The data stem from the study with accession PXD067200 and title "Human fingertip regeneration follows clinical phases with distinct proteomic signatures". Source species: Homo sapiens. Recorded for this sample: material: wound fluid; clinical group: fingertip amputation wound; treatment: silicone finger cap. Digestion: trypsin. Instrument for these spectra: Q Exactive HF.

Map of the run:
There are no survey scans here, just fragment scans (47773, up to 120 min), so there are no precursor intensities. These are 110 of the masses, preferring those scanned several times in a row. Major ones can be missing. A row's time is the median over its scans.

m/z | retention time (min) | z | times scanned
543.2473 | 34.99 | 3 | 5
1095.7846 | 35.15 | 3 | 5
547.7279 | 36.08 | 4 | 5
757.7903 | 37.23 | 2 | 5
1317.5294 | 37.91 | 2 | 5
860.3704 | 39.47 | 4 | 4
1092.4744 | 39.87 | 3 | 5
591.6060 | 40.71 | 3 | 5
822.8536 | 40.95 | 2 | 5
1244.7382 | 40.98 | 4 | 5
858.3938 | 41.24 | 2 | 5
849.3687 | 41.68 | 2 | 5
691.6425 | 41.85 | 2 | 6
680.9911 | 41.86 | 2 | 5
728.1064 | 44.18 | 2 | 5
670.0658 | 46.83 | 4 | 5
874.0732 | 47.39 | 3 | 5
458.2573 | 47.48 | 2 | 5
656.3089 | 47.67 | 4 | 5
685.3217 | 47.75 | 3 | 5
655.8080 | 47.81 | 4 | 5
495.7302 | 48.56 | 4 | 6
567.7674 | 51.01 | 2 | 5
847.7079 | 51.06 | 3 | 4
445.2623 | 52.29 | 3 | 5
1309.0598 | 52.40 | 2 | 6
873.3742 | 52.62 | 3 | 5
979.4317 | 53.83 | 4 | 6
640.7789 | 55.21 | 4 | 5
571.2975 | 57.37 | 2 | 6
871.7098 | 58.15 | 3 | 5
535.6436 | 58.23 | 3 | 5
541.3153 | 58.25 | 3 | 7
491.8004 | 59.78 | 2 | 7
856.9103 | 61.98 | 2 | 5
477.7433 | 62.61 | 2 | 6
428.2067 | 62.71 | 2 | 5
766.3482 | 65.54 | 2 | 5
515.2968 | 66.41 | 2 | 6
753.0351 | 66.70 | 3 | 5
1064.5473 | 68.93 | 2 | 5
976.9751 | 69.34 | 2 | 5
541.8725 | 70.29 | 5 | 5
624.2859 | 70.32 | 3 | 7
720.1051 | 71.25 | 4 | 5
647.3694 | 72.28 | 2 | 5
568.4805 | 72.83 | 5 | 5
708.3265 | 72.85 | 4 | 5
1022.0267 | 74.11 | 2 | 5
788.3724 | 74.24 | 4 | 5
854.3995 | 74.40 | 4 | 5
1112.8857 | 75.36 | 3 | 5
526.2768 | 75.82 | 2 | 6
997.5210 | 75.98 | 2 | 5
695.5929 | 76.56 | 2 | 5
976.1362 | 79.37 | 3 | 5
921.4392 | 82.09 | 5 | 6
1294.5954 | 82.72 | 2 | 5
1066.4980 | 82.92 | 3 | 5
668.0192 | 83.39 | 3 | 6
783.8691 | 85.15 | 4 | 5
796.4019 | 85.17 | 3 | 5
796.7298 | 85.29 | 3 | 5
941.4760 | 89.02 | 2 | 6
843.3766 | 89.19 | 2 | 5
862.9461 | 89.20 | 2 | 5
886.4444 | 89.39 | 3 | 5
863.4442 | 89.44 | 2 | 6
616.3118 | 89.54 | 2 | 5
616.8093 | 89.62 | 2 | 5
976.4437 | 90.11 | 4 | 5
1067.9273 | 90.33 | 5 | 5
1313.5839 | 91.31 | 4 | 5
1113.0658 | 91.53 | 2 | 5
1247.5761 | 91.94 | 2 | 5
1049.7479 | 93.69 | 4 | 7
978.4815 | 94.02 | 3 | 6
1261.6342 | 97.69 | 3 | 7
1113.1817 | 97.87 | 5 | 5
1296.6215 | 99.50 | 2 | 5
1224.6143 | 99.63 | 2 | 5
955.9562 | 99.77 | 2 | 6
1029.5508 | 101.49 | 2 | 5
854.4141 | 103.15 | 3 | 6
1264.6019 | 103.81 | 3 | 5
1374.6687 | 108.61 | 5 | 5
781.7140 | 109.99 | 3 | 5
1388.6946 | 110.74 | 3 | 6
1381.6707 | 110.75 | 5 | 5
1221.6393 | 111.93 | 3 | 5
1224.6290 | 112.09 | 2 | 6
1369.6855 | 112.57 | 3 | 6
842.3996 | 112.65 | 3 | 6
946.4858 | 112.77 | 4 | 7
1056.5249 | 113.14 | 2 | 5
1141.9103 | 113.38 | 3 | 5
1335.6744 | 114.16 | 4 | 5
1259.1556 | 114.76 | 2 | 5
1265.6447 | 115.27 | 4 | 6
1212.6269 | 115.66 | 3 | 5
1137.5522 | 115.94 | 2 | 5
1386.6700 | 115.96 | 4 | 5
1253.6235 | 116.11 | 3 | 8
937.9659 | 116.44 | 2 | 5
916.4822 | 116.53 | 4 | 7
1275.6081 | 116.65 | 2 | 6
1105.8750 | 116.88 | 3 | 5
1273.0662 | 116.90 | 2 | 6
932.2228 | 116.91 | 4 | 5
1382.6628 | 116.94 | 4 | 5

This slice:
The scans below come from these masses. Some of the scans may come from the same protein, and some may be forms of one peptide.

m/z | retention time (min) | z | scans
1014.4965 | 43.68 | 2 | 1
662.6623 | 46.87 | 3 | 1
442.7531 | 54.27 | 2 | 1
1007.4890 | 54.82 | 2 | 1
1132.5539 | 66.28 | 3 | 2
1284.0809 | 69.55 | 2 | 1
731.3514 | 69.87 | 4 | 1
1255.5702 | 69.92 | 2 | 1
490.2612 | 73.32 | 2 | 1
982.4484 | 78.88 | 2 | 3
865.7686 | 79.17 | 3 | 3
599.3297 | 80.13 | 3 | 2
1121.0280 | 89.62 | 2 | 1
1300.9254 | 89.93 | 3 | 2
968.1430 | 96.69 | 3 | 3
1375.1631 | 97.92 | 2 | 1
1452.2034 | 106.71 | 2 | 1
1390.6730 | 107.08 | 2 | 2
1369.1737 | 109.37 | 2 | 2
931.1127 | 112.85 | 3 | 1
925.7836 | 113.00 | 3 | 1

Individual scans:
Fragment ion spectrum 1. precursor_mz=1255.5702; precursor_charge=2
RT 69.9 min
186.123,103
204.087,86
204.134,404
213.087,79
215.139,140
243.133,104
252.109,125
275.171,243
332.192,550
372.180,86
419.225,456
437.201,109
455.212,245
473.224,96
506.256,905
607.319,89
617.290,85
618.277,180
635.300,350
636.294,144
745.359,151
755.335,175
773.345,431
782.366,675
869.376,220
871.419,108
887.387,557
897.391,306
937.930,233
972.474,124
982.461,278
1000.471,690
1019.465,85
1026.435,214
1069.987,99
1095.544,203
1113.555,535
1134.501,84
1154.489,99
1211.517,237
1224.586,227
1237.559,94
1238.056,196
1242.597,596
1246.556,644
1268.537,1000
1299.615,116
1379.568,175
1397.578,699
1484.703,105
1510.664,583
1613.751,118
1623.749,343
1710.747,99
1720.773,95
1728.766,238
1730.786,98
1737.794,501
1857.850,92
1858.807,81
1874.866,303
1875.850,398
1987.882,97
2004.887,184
Putative peptide: EIETYHNLLEGGQEDFESSGAGK (99%)
Protein: Keratin, type I cytoskeletal 9 (KRT9, P35527) (or a close relative)
Peak labels: 204.13 is y2; 275.17 is y3; 332.19 is y4; 419.23 is y5; 506.26 is y6; 635.30 is y7; 782.37 is y8; 897.39 is y9; 1026.44 is y10; 1154.49 is y11; 1211.52 is y12; 1268.54 is y13; 1397.58 is y14; 1510.66 is y15; 1623.75 is y16; 1737.79 is y17; 1874.87 is y18; 937.93 is y18²⁺; 1019.47 is y19²⁺; 1069.99 is y20²⁺; 1134.50 is y21²⁺; 243.13 is b2; 372.18 is b3; 473.22 is b4; 636.29 is b5; 773.35 is b6; 887.39 is b7; 1000.47 is b8; 1113.56 is b9; 1242.60 is b10; 1299.62 is b11; 1484.70 is b13; 1613.75 is b14; 1728.77 is b15; 1875.85 is b16; 2004.89 is b17; 186.12 is y2-H2O; 617.29 is y7-H2O; 1379.57 is y14-H2O; 1720.77 is y17-NH3; 455.21 is b4-H2O; 618.28 is b5-H2O; 755.34 is b6-H2O; 869.38 is b7-H2O; 982.46 is b8-H2O; 1095.54 is b9-H2O; 1224.59 is b10-H2O; 1710.75 is b15-H2O; 1858.81 is b16-NH3; 215.14 is a2; 972.47 is a8; 1246.56 is precursor-H2O²⁺; 252.11 is int HN

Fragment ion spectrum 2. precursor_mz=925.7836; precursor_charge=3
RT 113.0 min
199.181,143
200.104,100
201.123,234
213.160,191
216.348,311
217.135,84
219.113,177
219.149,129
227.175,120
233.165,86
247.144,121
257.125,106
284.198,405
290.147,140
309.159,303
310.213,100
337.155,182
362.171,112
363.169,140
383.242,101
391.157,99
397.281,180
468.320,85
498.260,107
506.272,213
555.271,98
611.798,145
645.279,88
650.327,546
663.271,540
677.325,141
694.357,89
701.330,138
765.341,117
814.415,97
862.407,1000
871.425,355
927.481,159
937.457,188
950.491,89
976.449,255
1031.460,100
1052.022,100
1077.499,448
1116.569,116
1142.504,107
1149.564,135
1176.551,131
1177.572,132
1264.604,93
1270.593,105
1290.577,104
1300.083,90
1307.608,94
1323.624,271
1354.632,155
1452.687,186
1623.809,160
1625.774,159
Putative peptide: [+26.0157]-YFKPGMPFDLMVFVTNPDGSPAYR (35%) / something unlisted (65%)
Protein: Complement C3 (C3, P01024), if the peptide is right
Peak labels: 506.27 is y4; 650.33 is y6; 765.34 is y7; 862.41 is y8; 976.45 is y9; 1077.50 is y10; 1176.55 is y11; 1323.62 is y12; 337.16 is b2; 611.80 is b10²⁺; 677.33 is b11²⁺; 1452.69 is b12; 309.16 is a2

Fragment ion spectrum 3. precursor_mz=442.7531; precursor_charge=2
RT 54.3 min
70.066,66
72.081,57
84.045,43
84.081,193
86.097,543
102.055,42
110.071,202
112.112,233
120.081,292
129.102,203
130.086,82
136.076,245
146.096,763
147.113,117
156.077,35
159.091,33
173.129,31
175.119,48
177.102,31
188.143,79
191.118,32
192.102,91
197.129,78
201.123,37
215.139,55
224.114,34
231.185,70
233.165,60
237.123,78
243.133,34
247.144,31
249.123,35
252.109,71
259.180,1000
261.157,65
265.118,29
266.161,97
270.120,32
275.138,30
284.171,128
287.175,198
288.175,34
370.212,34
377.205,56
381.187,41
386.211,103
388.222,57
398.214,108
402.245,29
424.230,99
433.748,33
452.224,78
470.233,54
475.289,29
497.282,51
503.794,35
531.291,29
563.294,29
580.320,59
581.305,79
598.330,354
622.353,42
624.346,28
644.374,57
Putative peptide: [+26.0157]-IFTVNHK (60%) / something unlisted (40%)
Protein: Complement C3 (C3, P01024), if the peptide is right
Peak labels: 147.11 is y1; 284.17 is y2; 398.21 is y3; 497.28 is y4; 598.33 is y5; 287.18 is b2; 388.22 is b3; 129.10 is y1-H2O; 130.09 is y1-NH3; 266.16 is y2-H2O; 381.19 is y3-NH3; 580.32 is y5-H2O; 581.31 is y5-NH3; 370.21 is b3-H2O; 112.11 is a1; 259.18 is a2; 433.75 is precursor-H2O²⁺; 173.13 is int TV-CO; 201.12 is int TV; 224.11 is int NH-CO; 249.12 is int FT; 252.11 is int NH; 452.22 is int TVNH; 72.08 is V immonium; 84.08 is K-NH3 immonium; 86.10 is L/I immonium; 110.07 is H immonium; 120.08 is F immonium

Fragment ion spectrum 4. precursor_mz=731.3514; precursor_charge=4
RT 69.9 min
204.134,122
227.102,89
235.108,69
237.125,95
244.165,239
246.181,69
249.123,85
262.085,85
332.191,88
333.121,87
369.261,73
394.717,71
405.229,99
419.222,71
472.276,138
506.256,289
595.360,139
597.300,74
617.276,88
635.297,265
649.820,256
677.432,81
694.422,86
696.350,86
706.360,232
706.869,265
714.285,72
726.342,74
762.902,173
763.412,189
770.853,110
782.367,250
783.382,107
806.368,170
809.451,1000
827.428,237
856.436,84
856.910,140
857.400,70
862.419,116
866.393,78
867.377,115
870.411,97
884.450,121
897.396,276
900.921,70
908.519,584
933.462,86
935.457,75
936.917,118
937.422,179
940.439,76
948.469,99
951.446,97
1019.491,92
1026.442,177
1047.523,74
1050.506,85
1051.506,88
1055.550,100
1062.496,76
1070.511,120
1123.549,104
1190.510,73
Putative peptide: [+42.0106]-LEKEIETYHNLLEGGQEDFESSGAGK (20%) / LEK[+42.0106]EIETYHNLLEGGQEDFESSGAGK (10%) / something unlisted (70%)
These differ only in where the modification sits.
Protein: Keratin, type I cytoskeletal 9 (KRT9, P35527) (or a close relative), if the peptide is right
Peak labels, assuming the first: 204.13 is y2; 332.19 is y4; 419.22 is y5; 506.26 is y6; 635.30 is y7; 782.37 is y8; 897.40 is y9; 1026.44 is y10; 706.87 is b11²⁺; 763.41 is b12²⁺; 856.44 is b14²⁺; 806.37 is b20³⁺; 940.44 is b16-NH3²⁺; 1062.50 is b18-NH3²⁺

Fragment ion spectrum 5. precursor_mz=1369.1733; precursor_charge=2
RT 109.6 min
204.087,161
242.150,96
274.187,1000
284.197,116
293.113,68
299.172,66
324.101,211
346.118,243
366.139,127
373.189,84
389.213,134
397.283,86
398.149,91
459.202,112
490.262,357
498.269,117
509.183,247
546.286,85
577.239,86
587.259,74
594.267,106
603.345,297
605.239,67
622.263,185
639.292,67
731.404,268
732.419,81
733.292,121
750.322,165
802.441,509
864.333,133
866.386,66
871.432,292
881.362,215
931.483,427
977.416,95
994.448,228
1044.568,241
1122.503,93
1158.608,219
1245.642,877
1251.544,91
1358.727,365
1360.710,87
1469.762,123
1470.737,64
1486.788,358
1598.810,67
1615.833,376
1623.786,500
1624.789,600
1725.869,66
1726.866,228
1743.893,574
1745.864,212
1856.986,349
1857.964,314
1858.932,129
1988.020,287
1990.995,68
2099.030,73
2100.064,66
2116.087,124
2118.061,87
Putative peptide: YC[+57.0215]GQLQMIQEQISNLEAQITDVR (99%)
Protein: Keratin, type I cytoskeletal 9 (KRT9, P35527) (or a close relative)
Peak labels: 274.19 is y2; 389.21 is y3; 490.26 is y4; 603.35 is y5; 731.40 is y6; 802.44 is y7; 931.48 is y8; 1044.57 is y9; 1158.61 is y10; 1245.64 is y11; 1358.73 is y12; 1486.79 is y13; 1615.83 is y14; 1743.89 is y15; 1856.99 is y16; 1988.02 is y17; 2116.09 is y18; 324.10 is b2; 509.18 is b4; 622.26 is b5; 750.32 is b6; 881.36 is b7; 994.45 is b8; 1122.50 is b9; 1251.54 is b10; 1469.76 is y13-NH3; 1598.81 is y14-NH3; 1725.87 is y15-H2O; 1726.87 is y15-NH3; 2099.03 is y18-NH3; 605.24 is b5-NH3; 733.29 is b6-NH3; 864.33 is b7-NH3; 977.42 is b8-NH3; 594.27 is a5; 242.15 is int QL; 299.17 is int GQL; 346.12 is int C[+57.0215]GQ; 373.19 is int LQM; 459.20 is int C[+57.0215]GQL

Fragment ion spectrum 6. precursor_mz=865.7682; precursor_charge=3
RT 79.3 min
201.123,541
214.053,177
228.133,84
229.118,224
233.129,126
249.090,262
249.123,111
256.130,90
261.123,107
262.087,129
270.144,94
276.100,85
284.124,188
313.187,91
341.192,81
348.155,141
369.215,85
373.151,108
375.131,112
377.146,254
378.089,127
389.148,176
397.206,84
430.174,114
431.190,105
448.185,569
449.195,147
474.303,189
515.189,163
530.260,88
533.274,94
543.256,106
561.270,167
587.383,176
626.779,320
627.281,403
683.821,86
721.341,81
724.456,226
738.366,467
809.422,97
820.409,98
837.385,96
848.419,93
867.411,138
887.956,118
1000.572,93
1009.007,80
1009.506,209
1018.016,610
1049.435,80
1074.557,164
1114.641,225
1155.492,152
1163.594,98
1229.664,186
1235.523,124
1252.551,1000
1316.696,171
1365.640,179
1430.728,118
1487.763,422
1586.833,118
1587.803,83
Putative peptide: TM[+15.9949]QALPYSTVGNSN[+0.9840]NYLHLSVLR (95%)
Protein: Complement C3 (C3, P01024)
Peak labels: 474.30 is y4; 587.38 is y5; 1114.64 is y9; 1229.66 is y10; 1316.70 is y11; 1430.73 is y12; 1487.76 is y13; 1586.83 is y14; 887.96 is y16²⁺; 1018.02 is y18²⁺; 1074.56 is y19²⁺; 249.09 is b2; 377.15 is b3; 448.19 is b4; 561.27 is b5; 1009.01 is y18-H2O²⁺; 1009.51 is y18-NH3²⁺; 430.17 is b4-H2O; 543.26 is b5-H2O; 533.27 is a5; 313.19 is int QAL; 348.16 is int PYS

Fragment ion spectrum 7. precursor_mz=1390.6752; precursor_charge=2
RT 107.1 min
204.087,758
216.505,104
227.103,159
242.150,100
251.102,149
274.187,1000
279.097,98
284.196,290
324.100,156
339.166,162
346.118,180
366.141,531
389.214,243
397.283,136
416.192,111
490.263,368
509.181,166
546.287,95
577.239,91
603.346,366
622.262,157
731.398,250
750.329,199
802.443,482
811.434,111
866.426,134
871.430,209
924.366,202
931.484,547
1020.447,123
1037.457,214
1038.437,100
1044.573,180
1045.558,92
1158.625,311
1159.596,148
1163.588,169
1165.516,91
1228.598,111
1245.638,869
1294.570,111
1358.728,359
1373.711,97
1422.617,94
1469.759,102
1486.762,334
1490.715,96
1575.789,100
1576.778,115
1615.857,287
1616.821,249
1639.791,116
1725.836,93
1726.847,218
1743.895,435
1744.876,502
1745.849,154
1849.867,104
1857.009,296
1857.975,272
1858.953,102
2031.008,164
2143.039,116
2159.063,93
Putative peptide: not identified

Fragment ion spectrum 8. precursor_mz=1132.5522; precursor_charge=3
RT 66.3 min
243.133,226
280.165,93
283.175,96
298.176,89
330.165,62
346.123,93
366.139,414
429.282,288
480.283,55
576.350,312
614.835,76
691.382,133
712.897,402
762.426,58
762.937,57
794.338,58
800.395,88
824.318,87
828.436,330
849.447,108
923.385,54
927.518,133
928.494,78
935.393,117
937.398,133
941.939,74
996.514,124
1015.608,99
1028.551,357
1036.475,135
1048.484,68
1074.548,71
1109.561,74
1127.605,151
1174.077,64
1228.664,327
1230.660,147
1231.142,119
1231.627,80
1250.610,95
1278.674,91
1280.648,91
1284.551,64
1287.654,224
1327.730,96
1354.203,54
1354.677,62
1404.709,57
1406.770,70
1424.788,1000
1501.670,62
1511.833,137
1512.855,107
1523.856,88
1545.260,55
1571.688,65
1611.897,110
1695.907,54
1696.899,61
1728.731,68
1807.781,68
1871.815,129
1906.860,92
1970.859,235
Putative peptide: LESEETM[+15.9949]VLEAHDAQGDVPVTVTVHDFPGKK selected as M+1 (90%)
Protein: Complement C3 (C3, P01024)
Peak labels: 429.28 is y4; 576.35 is y5; 691.38 is y6; 828.44 is y7; 1028.55 is y9; 1127.61 is y10; 1228.66 is y11; 614.84 is y11²⁺; 1327.73 is y12; 1424.79 is y13; 712.90 is y13²⁺; 1523.86 is y14; 762.43 is y14²⁺; 1695.91 is y16; 1109.56 is y21²⁺; 1174.08 is y22²⁺; 243.13 is b2; 330.17 is b3; 935.39 is b8; 1048.48 is b9; 1571.69 is b14; 1871.82 is b17; 1970.86 is b18; 280.17 is y5-NH3²⁺; 1406.77 is y13-H2O; 996.51 is y19-H2O²⁺; 1906.86 is b18-CH4SO; 283.18 is int PGK; 298.18 is int PVT; 346.12 is int ESE; 1696.90 is y16 isotope

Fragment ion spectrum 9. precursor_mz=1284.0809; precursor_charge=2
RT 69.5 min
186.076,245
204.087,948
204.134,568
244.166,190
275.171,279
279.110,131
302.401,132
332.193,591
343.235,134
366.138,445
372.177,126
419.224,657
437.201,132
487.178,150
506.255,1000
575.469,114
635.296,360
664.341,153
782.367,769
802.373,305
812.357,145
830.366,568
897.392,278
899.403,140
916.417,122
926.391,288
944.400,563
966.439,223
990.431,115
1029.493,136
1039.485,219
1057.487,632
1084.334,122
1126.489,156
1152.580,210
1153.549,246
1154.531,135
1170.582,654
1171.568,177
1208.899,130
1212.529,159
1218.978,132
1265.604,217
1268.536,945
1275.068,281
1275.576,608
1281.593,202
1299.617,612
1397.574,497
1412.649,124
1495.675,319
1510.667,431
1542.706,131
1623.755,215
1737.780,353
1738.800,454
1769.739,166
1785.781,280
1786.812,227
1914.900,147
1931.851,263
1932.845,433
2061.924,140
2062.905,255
Relative to scan 1, the neutral mass is about 57.02 Da heavier. The peaks in common include scan 1's y7, y8, y9, y13, y14, y15, y16 and y17. Shifted by that mass: that scan's b6 to 830.37, b7 to 944.40, b8 to 1057.49, b9 to 1170.58, b10 to 1299.62.
Putative peptide: EIETYH[+57.0215]NLLEGGQEDFESSGAGK (90%)
Protein: Keratin, type I cytoskeletal 9 (KRT9, P35527) (or a close relative)
Peak labels: 204.13 is y2; 275.17 is y3; 332.19 is y4; 419.22 is y5; 506.26 is y6; 635.30 is y7; 782.37 is y8; 897.39 is y9; 1268.54 is y13; 1397.57 is y14; 1510.67 is y15; 1623.76 is y16; 1737.78 is y17; 1931.85 is y18; 966.44 is y18²⁺; 372.18 is b3; 830.37 is b6; 944.40 is b7; 1057.49 is b8; 1170.58 is b9; 1299.62 is b10; 1785.78 is b15; 1932.85 is b16; 2061.92 is b17; 812.36 is b6-H2O; 926.39 is b7-H2O; 1039.49 is b8-H2O; 1152.58 is b9-H2O; 1153.55 is b9-NH3; 1281.59 is b10-H2O; 802.37 is a6; 916.42 is a7; 1029.49 is a8; 1275.07 is precursor-H2O²⁺; 1275.58 is precursor-NH3²⁺

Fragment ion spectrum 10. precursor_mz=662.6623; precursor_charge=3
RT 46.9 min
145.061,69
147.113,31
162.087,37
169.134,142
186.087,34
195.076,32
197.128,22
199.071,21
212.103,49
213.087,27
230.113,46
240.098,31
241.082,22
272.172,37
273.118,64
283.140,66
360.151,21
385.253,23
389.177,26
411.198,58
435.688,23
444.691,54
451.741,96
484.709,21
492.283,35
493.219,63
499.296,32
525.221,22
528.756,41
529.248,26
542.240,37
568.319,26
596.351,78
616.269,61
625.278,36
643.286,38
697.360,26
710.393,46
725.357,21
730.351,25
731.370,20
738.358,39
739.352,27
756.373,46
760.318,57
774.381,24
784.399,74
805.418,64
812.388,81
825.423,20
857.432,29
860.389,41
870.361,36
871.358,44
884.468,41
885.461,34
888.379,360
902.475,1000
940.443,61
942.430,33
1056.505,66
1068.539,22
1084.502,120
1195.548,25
Putative peptide: SGQSEDRQPVPGQQMTLK (98%)
Protein: Complement C3 (C3, P01024)
Peak labels: 147.11 is y1; 492.28 is y4; 805.42 is y7; 902.48 is y8; 451.74 is y8²⁺; 857.43 is y15²⁺; 145.06 is b2; 273.12 is b3; 360.15 is b4; 760.32 is b7; 888.38 is b8; 444.69 is b8²⁺; 493.22 is b9²⁺; 1084.50 is b10; 731.37 is y6-NH3; 884.47 is y8-H2O; 870.36 is b8-H2O; 871.36 is b8-NH3; 435.69 is b8-H2O²⁺; 484.71 is b9-NH3²⁺; 860.39 is a8; 1056.51 is a10; 169.13 is int PV-CO; 186.09 is int GQ; 197.13 is int PV; 283.14 is int PGQ; 411.20 is int PGQQ; 542.24 is int PGQQM; 643.29 is int PGQQMT

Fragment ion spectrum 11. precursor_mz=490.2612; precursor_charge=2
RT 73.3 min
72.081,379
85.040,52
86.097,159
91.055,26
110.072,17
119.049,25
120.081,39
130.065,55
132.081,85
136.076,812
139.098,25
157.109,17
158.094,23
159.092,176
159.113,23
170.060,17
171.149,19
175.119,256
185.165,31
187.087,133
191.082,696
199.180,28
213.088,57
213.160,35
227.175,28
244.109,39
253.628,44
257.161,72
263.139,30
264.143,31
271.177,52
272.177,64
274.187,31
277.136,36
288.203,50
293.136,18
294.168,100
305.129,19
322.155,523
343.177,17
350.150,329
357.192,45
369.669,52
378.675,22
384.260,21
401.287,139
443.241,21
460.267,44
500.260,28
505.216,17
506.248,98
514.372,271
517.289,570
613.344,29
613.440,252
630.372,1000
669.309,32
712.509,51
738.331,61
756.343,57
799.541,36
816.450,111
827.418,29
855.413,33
Putative peptide: WYREGLR (85%) / something unlisted (15%)
Protein: DNA-directed DNA/RNA polymerase mu (POLM, Q9NP87)
Peak labels: 175.12 is y1; 288.20 is y2; 630.37 is y5; 350.15 is b2; 506.25 is b3; 157.11 is y1-H2O; 158.09 is y1-NH3; 271.18 is y2-NH3; 613.34 is y5-NH3; 322.16 is a2; 86.10 is L/I immonium; 136.08 is Y immonium; 159.09 is W immonium
Likely co-fragmented peptide: RHPDYSVVLLLR, 3+, precursor 489.95. Ions: 294.17 is b2; 401.29 is y3; 514.37 is y4; 613.44 is y5; 669.31 is b5; 712.51 is y6; 756.34 is b6; 799.54 is y7; 855.41 is b7

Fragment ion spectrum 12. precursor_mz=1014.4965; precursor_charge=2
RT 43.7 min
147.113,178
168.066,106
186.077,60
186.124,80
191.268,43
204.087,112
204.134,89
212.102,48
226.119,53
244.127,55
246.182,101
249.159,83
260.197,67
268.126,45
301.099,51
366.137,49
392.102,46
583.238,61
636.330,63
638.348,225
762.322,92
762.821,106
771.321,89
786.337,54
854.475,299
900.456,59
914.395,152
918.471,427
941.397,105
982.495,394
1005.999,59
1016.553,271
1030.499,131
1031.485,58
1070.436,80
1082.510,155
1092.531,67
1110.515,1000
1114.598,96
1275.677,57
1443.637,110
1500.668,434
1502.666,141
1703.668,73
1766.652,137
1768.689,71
Putative peptide: [+26.0157]-SGQSEDRQPVPGQQM[+15.9949]TLK (35%) / something unlisted (65%)
Protein: Complement C3 (C3, P01024), if the peptide is right
Peak labels: 147.11 is y1; 260.20 is y2; 918.47 is y8; 1114.60 is y10; 786.34 is b7; 914.40 is b8; 1110.52 is b10; 854.48 is y8-CH4SO; 900.46 is y8-H2O; 982.50 is precursor-CH4SO²⁺

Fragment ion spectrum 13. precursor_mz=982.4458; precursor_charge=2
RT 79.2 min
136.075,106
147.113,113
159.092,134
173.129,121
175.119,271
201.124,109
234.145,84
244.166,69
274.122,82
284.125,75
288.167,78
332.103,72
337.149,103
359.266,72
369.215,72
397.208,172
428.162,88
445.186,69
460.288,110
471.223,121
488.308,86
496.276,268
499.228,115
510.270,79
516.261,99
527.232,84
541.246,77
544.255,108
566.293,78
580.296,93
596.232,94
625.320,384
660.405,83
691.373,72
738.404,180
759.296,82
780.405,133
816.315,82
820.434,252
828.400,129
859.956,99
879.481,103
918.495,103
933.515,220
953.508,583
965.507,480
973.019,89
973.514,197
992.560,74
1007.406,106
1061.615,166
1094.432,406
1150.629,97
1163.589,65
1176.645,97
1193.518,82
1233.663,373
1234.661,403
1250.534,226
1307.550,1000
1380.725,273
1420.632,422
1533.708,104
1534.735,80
Putative peptide: VGNC[+57.0215]LIGGVSFTYC[+57.0215]C[+57.0215]TR (99%)
Protein: Defensin alpha 4 (DEFA4, P12838)
Peak labels: 175.12 is y1; 596.23 is y4; 759.30 is y5; 1007.41 is y7; 1094.43 is y8; 1193.52 is y9; 1250.53 is y10; 1307.55 is y11; 1420.63 is y12; 1533.71 is y13; 544.26 is b5; 527.23 is b5-NH3; 516.26 is a5; 332.10 is int GNC[+57.0215]; 445.19 is int GNC[+57.0215]L; 136.08 is Y immonium

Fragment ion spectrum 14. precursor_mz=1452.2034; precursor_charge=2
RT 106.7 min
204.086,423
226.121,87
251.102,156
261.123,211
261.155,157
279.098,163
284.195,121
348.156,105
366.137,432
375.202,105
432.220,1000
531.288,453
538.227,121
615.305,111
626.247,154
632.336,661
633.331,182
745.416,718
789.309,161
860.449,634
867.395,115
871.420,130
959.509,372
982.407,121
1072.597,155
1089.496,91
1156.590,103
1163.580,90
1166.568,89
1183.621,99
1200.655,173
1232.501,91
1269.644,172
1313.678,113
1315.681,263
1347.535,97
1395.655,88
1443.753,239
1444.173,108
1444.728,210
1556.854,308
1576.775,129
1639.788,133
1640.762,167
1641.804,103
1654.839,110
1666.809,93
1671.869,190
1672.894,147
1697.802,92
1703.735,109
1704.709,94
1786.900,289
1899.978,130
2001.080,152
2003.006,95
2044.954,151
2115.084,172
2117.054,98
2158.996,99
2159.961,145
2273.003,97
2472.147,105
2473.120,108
Putative peptide: N[+0.9840]YSPYYNTIDDLKDQIVDLTVGNNK (98%)
Protein: Keratin, type I cytoskeletal 9 (KRT9, P35527) (or a close relative)
Peak labels: 261.16 is y2; 375.20 is y3; 432.22 is y4; 531.29 is y5; 632.34 is y6; 745.42 is y7; 860.45 is y8; 959.51 is y9; 1072.60 is y10; 1200.66 is y11; 1315.68 is y12; 1443.75 is y13; 1556.85 is y14; 1671.87 is y15; 1786.90 is y16; 1899.98 is y17; 2001.08 is y18; 2115.08 is y19; 1269.64 is y22²⁺; 279.10 is b2; 366.14 is b3; 626.25 is b5; 789.31 is b6; 1232.50 is b10; 1347.54 is b11; 1703.74 is b14; 2159.00 is b18; 2472.15 is b21; 615.31 is y6-NH3; 1183.62 is y11-NH3; 1654.84 is y15-NH3; 251.10 is a2; 261.12 is int PY; 348.16 is int YSP; 538.23 is int PYYN

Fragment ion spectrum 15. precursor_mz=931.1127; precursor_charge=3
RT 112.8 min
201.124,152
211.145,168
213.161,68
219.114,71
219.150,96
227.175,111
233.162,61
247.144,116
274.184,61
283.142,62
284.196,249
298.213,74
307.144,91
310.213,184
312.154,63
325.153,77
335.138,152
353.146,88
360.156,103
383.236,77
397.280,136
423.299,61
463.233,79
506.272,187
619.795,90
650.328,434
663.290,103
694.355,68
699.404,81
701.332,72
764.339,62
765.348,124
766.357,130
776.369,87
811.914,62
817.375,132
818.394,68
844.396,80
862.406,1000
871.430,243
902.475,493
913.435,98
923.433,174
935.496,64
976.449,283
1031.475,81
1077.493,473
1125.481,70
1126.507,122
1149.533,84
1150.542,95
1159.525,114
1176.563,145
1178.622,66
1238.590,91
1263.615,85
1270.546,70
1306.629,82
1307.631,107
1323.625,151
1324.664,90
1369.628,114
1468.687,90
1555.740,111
Putative peptide: [+42.0106]-YFKPGMPFDLMVFVTNPDGSPAYR (75%) / something unlisted (25%)
Protein: Complement C3 (C3, P01024), if the peptide is right
Peak labels: 506.27 is y4; 650.33 is y6; 765.35 is y7; 862.41 is y8; 976.45 is y9; 1077.49 is y10; 1176.56 is y11; 1323.63 is y12; 353.15 is b2; 766.36 is b6; 1238.59 is b10; 619.80 is b10²⁺; 1369.63 is b11; 1468.69 is b12; 844.40 is y8-H2O; 1159.53 is y11-NH3; 1306.63 is y12-NH3; 335.14 is b2-H2O; 463.23 is b3-H2O; 325.15 is a2; 201.12 is int VT; 219.15 is int VF-CO; 247.14 is int VF; 360.16 is int PFD; 1307.63 is y12-NH3 isotope

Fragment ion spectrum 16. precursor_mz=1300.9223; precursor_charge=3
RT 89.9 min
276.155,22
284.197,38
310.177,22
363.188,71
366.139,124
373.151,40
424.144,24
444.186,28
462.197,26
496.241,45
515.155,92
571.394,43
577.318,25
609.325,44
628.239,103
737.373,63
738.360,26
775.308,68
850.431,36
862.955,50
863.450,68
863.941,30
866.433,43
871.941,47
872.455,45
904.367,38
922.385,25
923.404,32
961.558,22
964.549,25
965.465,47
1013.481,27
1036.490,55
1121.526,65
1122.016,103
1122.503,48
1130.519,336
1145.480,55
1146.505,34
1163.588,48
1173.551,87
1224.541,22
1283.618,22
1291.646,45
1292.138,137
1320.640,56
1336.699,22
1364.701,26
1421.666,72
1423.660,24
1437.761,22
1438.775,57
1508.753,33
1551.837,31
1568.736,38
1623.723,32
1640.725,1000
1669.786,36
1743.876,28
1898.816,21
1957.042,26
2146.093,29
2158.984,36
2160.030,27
Putative peptide: unassigned

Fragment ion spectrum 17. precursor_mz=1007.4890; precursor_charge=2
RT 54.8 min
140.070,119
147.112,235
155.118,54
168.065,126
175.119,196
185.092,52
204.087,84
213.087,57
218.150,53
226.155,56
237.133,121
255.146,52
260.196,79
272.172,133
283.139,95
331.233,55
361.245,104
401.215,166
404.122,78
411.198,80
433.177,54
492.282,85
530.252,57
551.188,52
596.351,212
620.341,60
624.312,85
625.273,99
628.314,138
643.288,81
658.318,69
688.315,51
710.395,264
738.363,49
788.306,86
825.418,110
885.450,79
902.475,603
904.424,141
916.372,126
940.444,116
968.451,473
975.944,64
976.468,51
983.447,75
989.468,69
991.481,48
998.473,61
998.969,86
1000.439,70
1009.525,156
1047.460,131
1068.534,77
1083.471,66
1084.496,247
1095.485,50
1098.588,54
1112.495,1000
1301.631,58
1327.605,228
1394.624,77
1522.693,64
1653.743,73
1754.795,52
Putative peptide: [+27.9949]-SGQSEDRQPVPGQQMTLK (20%) / SGQS[+27.9949]EDRQPVPGQQMTLK (10%) / S[+27.9949]GQSEDRQPVPGQQMTLK (5%) / something unlisted (65%)
These differ only in where the modification sits.
Protein: Complement C3 (C3, P01024), if the peptide is right
Peak labels, assuming the first: 147.11 is y1; 260.20 is y2; 361.25 is y3; 492.28 is y4; 620.34 is y5; 902.48 is y8; 1098.59 is y10; 788.31 is b7; 916.37 is b8; 1112.50 is b10; 1394.62 is b13; 1522.69 is b14; 1653.74 is b15; 1754.80 is b16; 885.45 is y8-NH3; 1095.49 is b10-NH3; 625.27 is b12-NH3²⁺; 1084.50 is a10; 998.47 is precursor-H2O²⁺; 998.97 is precursor-NH3²⁺; 283.14 is int PGQ; 411.20 is int PGQQ; 643.29 is int PGQQMT

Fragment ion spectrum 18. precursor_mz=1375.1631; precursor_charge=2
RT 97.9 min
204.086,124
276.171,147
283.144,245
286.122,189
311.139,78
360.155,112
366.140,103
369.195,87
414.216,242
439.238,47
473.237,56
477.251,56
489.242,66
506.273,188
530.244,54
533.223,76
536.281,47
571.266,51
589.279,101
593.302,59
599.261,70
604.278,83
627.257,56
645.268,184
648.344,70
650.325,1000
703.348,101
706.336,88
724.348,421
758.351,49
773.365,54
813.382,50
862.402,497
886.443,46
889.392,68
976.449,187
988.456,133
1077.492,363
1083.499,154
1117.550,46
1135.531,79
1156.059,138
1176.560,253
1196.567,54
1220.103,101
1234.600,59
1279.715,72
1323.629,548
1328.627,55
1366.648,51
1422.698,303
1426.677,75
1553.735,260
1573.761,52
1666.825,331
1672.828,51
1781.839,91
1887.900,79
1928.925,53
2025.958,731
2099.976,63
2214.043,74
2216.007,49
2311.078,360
Putative peptide: YFKPGMPFDLMVFVTNPDGSPAYR (99%)
Protein: Complement C3 (C3, P01024)
Peak labels: 506.27 is y4; 650.33 is y6; 862.40 is y8; 976.45 is y9; 1077.49 is y10; 1176.56 is y11; 1323.63 is y12; 1422.70 is y13; 1553.74 is y14; 1666.83 is y15; 1781.84 is y16; 1928.93 is y17; 2025.96 is y18; 2214.04 is y20; 2311.08 is y21; 1156.06 is y21²⁺; 1220.10 is y22²⁺; 311.14 is b2; 439.24 is b3; 536.28 is b4; 593.30 is b5; 724.35 is b6; 1083.50 is b9; 1196.57 is b10; 1426.68 is b12; 1573.76 is b13; 1672.83 is b14; 1887.90 is b16; 2099.98 is b18; 489.24 is y4-NH3; 703.35 is y13-NH3²⁺; 706.34 is b6-H2O; 283.14 is a2; 1366.65 is precursor-NH3²⁺; 276.17 is int FK; 286.12 is int PGM; 360.16 is int PFD; 414.22 is int KPGM; 473.24 is int PFDL; 477.25 is int MVFV; 530.24 is int PGMPF; 604.28 is int PFDLM; 645.27 is int PGMPFD

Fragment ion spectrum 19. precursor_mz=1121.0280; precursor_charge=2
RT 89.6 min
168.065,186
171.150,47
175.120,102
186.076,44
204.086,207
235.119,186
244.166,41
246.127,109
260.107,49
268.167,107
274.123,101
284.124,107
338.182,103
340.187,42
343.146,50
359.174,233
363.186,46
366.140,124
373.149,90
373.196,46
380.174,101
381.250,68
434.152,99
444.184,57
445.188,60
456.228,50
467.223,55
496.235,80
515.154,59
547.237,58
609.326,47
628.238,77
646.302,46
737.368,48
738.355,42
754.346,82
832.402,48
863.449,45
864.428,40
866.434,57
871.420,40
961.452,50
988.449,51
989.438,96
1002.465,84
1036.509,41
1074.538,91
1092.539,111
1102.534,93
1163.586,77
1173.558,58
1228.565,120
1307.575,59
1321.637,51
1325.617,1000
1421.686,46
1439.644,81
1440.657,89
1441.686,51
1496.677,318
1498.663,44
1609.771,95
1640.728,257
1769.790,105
Putative peptide: VVC[+57.0215]IC[+57.0215]LGNPPETFTWEYR (99%)
Protein: Bleomycin hydrolase (BLMH, Q13867)
Peak labels: 175.12 is y1; 338.18 is y2; 467.22 is y3; 754.35 is y5; 1002.47 is y7; 1228.57 is y9; 1325.62 is y10; 1439.64 is y11; 1496.68 is y12; 1609.77 is y13; 1769.79 is y14; 359.17 is b3; 1092.54 is b10-H2O; 171.15 is a2; 434.15 is int C[+57.0215]IC[+57.0215]; 445.19 is int C[+57.0215]LGN; 547.24 is int C[+57.0215]IC[+57.0215]L; 1440.66 is y11 isotope

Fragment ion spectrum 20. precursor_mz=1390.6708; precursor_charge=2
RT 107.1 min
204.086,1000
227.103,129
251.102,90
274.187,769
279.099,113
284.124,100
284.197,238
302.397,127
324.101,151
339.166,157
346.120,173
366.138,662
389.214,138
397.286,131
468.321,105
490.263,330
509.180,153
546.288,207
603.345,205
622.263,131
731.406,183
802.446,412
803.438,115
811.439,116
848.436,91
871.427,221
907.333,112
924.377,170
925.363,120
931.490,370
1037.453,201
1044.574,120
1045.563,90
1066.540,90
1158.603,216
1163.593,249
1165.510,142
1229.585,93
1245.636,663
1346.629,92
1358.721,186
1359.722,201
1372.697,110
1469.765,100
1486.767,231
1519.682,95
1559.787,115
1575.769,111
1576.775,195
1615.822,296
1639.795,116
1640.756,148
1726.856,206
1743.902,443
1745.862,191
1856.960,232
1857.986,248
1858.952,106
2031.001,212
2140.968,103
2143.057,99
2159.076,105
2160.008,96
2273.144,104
Putative peptide: unassigned

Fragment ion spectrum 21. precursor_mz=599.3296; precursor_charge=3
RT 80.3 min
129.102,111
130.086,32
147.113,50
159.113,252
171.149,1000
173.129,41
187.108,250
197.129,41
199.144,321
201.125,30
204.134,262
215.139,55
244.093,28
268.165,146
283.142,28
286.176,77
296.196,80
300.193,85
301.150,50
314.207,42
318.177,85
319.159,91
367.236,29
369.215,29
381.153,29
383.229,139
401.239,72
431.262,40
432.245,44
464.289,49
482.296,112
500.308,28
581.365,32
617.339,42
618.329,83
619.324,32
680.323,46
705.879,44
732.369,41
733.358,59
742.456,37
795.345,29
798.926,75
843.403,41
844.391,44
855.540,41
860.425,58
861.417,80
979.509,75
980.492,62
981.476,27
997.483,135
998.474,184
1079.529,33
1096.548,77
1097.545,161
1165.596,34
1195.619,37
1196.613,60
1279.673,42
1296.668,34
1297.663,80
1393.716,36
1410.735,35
Putative peptide: VTLSYSKNLKPSSE[+14.0157]TK (30%) / something unlisted (70%)
Protein: WASH complex subunit 2C (WASHC2C, Q9Y4E1), if the peptide is right
Peak labels: 147.11 is y1; 283.14 is y5²⁺; 201.13 is b2; 314.21 is b3; 401.24 is b4; 129.10 is y1-H2O; 130.09 is y1-NH3; 187.11 is y3-H2O²⁺; 296.20 is b3-H2O; 383.23 is b4-H2O; 173.13 is a2

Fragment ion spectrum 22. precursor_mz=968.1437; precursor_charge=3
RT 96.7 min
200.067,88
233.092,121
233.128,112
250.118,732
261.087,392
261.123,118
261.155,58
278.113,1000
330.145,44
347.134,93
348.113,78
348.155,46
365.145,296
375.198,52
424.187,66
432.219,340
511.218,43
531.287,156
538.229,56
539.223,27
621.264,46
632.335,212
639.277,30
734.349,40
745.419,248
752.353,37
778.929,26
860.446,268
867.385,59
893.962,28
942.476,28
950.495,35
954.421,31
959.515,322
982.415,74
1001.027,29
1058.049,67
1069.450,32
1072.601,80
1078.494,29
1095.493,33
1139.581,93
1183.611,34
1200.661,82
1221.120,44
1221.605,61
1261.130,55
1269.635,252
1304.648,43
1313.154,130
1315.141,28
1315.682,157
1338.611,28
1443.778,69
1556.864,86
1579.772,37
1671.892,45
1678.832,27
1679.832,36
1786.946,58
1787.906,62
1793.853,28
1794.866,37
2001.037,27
Compared with scan 14, the neutral mass is about 0.98 Da lighter. The peaks in common include scan 14's y10, y11, y12, y13, y14, y15, y18 and y22²⁺. Shifted by that mass: that scan's b2 to 278.11, b3 to 365.15.
Putative peptide: NYSPYYNTIDDLKDQIVDLTVGNNK (99%)
Protein: Keratin, type I cytoskeletal 9 (KRT9, P35527) (or a close relative)
Peak labels: 261.16 is y2; 375.20 is y3; 432.22 is y4; 531.29 is y5; 632.34 is y6; 745.42 is y7; 860.45 is y8; 959.52 is y9; 1072.60 is y10; 1200.66 is y11; 1315.68 is y12; 1443.78 is y13; 1556.86 is y14; 778.93 is y14²⁺; 1671.89 is y15; 893.96 is y16²⁺; 950.50 is y17²⁺; 2001.04 is y18; 1001.03 is y18²⁺; 1058.05 is y19²⁺; 1139.58 is y20²⁺; 1221.12 is y21²⁺; 1269.64 is y22²⁺; 1313.15 is y23²⁺; 278.11 is b2; 365.15 is b3; 1261.13 is y22-NH3²⁺; 1304.65 is y23-NH3²⁺; 261.09 is b2-NH3; 347.13 is b3-H2O; 250.12 is a2; 233.13 is int PY-CO; 261.12 is int PY; 330.15 is int YSP-H2O; 348.16 is int YSP; 424.19 is int PYY; 511.22 is int YSPY; 538.23 is int PYYN; 639.28 is int PYYNT

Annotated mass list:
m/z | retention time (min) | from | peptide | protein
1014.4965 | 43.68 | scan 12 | [+26.0157]-SGQSEDRQPVPGQQM[+15.9949]TLK (only a guess) | C3, if the peptide is right
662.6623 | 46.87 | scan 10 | SGQSEDRQPVPGQQMTLK | C3
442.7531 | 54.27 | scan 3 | [+26.0157]-IFTVNHK (uncertain) | C3, if the peptide is right
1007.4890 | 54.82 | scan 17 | [+27.9949]-SGQSEDRQPVPGQQMTLK (only a guess) | C3, if the peptide is right
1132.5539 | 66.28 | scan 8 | LESEETM[+15.9949]VLEAHDAQGDVPVTVTVHDFPGKK selected as M+1 | C3
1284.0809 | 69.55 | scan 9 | EIETYH[+57.0215]NLLEGGQEDFESSGAGK | KRT9 (or a close relative)
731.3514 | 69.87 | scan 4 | [+42.0106]-LEKEIETYHNLLEGGQEDFESSGAGK (only a guess) | KRT9 (or a close relative), if the peptide is right
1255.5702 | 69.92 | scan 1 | EIETYHNLLEGGQEDFESSGAGK | KRT9 (or a close relative)
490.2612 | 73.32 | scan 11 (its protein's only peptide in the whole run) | WYREGLR | POLM (rests on one peptide)
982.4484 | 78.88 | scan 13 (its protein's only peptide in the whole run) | VGNC[+57.0215]LIGGVSFTYC[+57.0215]C[+57.0215]TR | DEFA4 (rests on one peptide)
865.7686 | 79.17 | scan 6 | TM[+15.9949]QALPYSTVGNSN[+0.9840]NYLHLSVLR | C3
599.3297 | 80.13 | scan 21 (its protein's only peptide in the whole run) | VTLSYSKNLKPSSE[+14.0157]TK (only a guess) | WASHC2C, if the peptide is right (rests on one peptide)
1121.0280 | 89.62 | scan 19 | VVC[+57.0215]IC[+57.0215]LGNPPETFTWEYR | BLMH
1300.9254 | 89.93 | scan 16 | unknown | -
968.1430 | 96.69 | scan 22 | NYSPYYNTIDDLKDQIVDLTVGNNK | KRT9 (or a close relative)
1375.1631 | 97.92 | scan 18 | YFKPGMPFDLMVFVTNPDGSPAYR | C3
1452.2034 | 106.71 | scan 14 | N[+0.9840]YSPYYNTIDDLKDQIVDLTVGNNK | KRT9 (or a close relative)
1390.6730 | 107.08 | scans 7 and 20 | unknown | -
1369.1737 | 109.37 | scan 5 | YC[+57.0215]GQLQMIQEQISNLEAQITDVR | KRT9 (or a close relative)
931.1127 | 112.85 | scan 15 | [+42.0106]-YFKPGMPFDLMVFVTNPDGSPAYR (uncertain) | C3, if the peptide is right
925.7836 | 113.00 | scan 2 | [+26.0157]-YFKPGMPFDLMVFVTNPDGSPAYR (only a guess) | C3, if the peptide is right

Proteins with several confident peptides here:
- Scans 1, 5, 9, 14 and 22: 3 peptides of Keratin, type I cytoskeletal 9 (KRT9, P35527). These scans cover residues 200-224, 405-427 and 450-472 of its 623 residues. Scan 4 may belong here too.
- Scans 6, 8, 10 and 18: 4 peptides of Complement C3 (C3, P01024). These scans cover residues 36-66, 363-386, 440-462 and 567-584 of its 1663 residues. Scans 2, 3, 12, 15 and 17 may belong here too.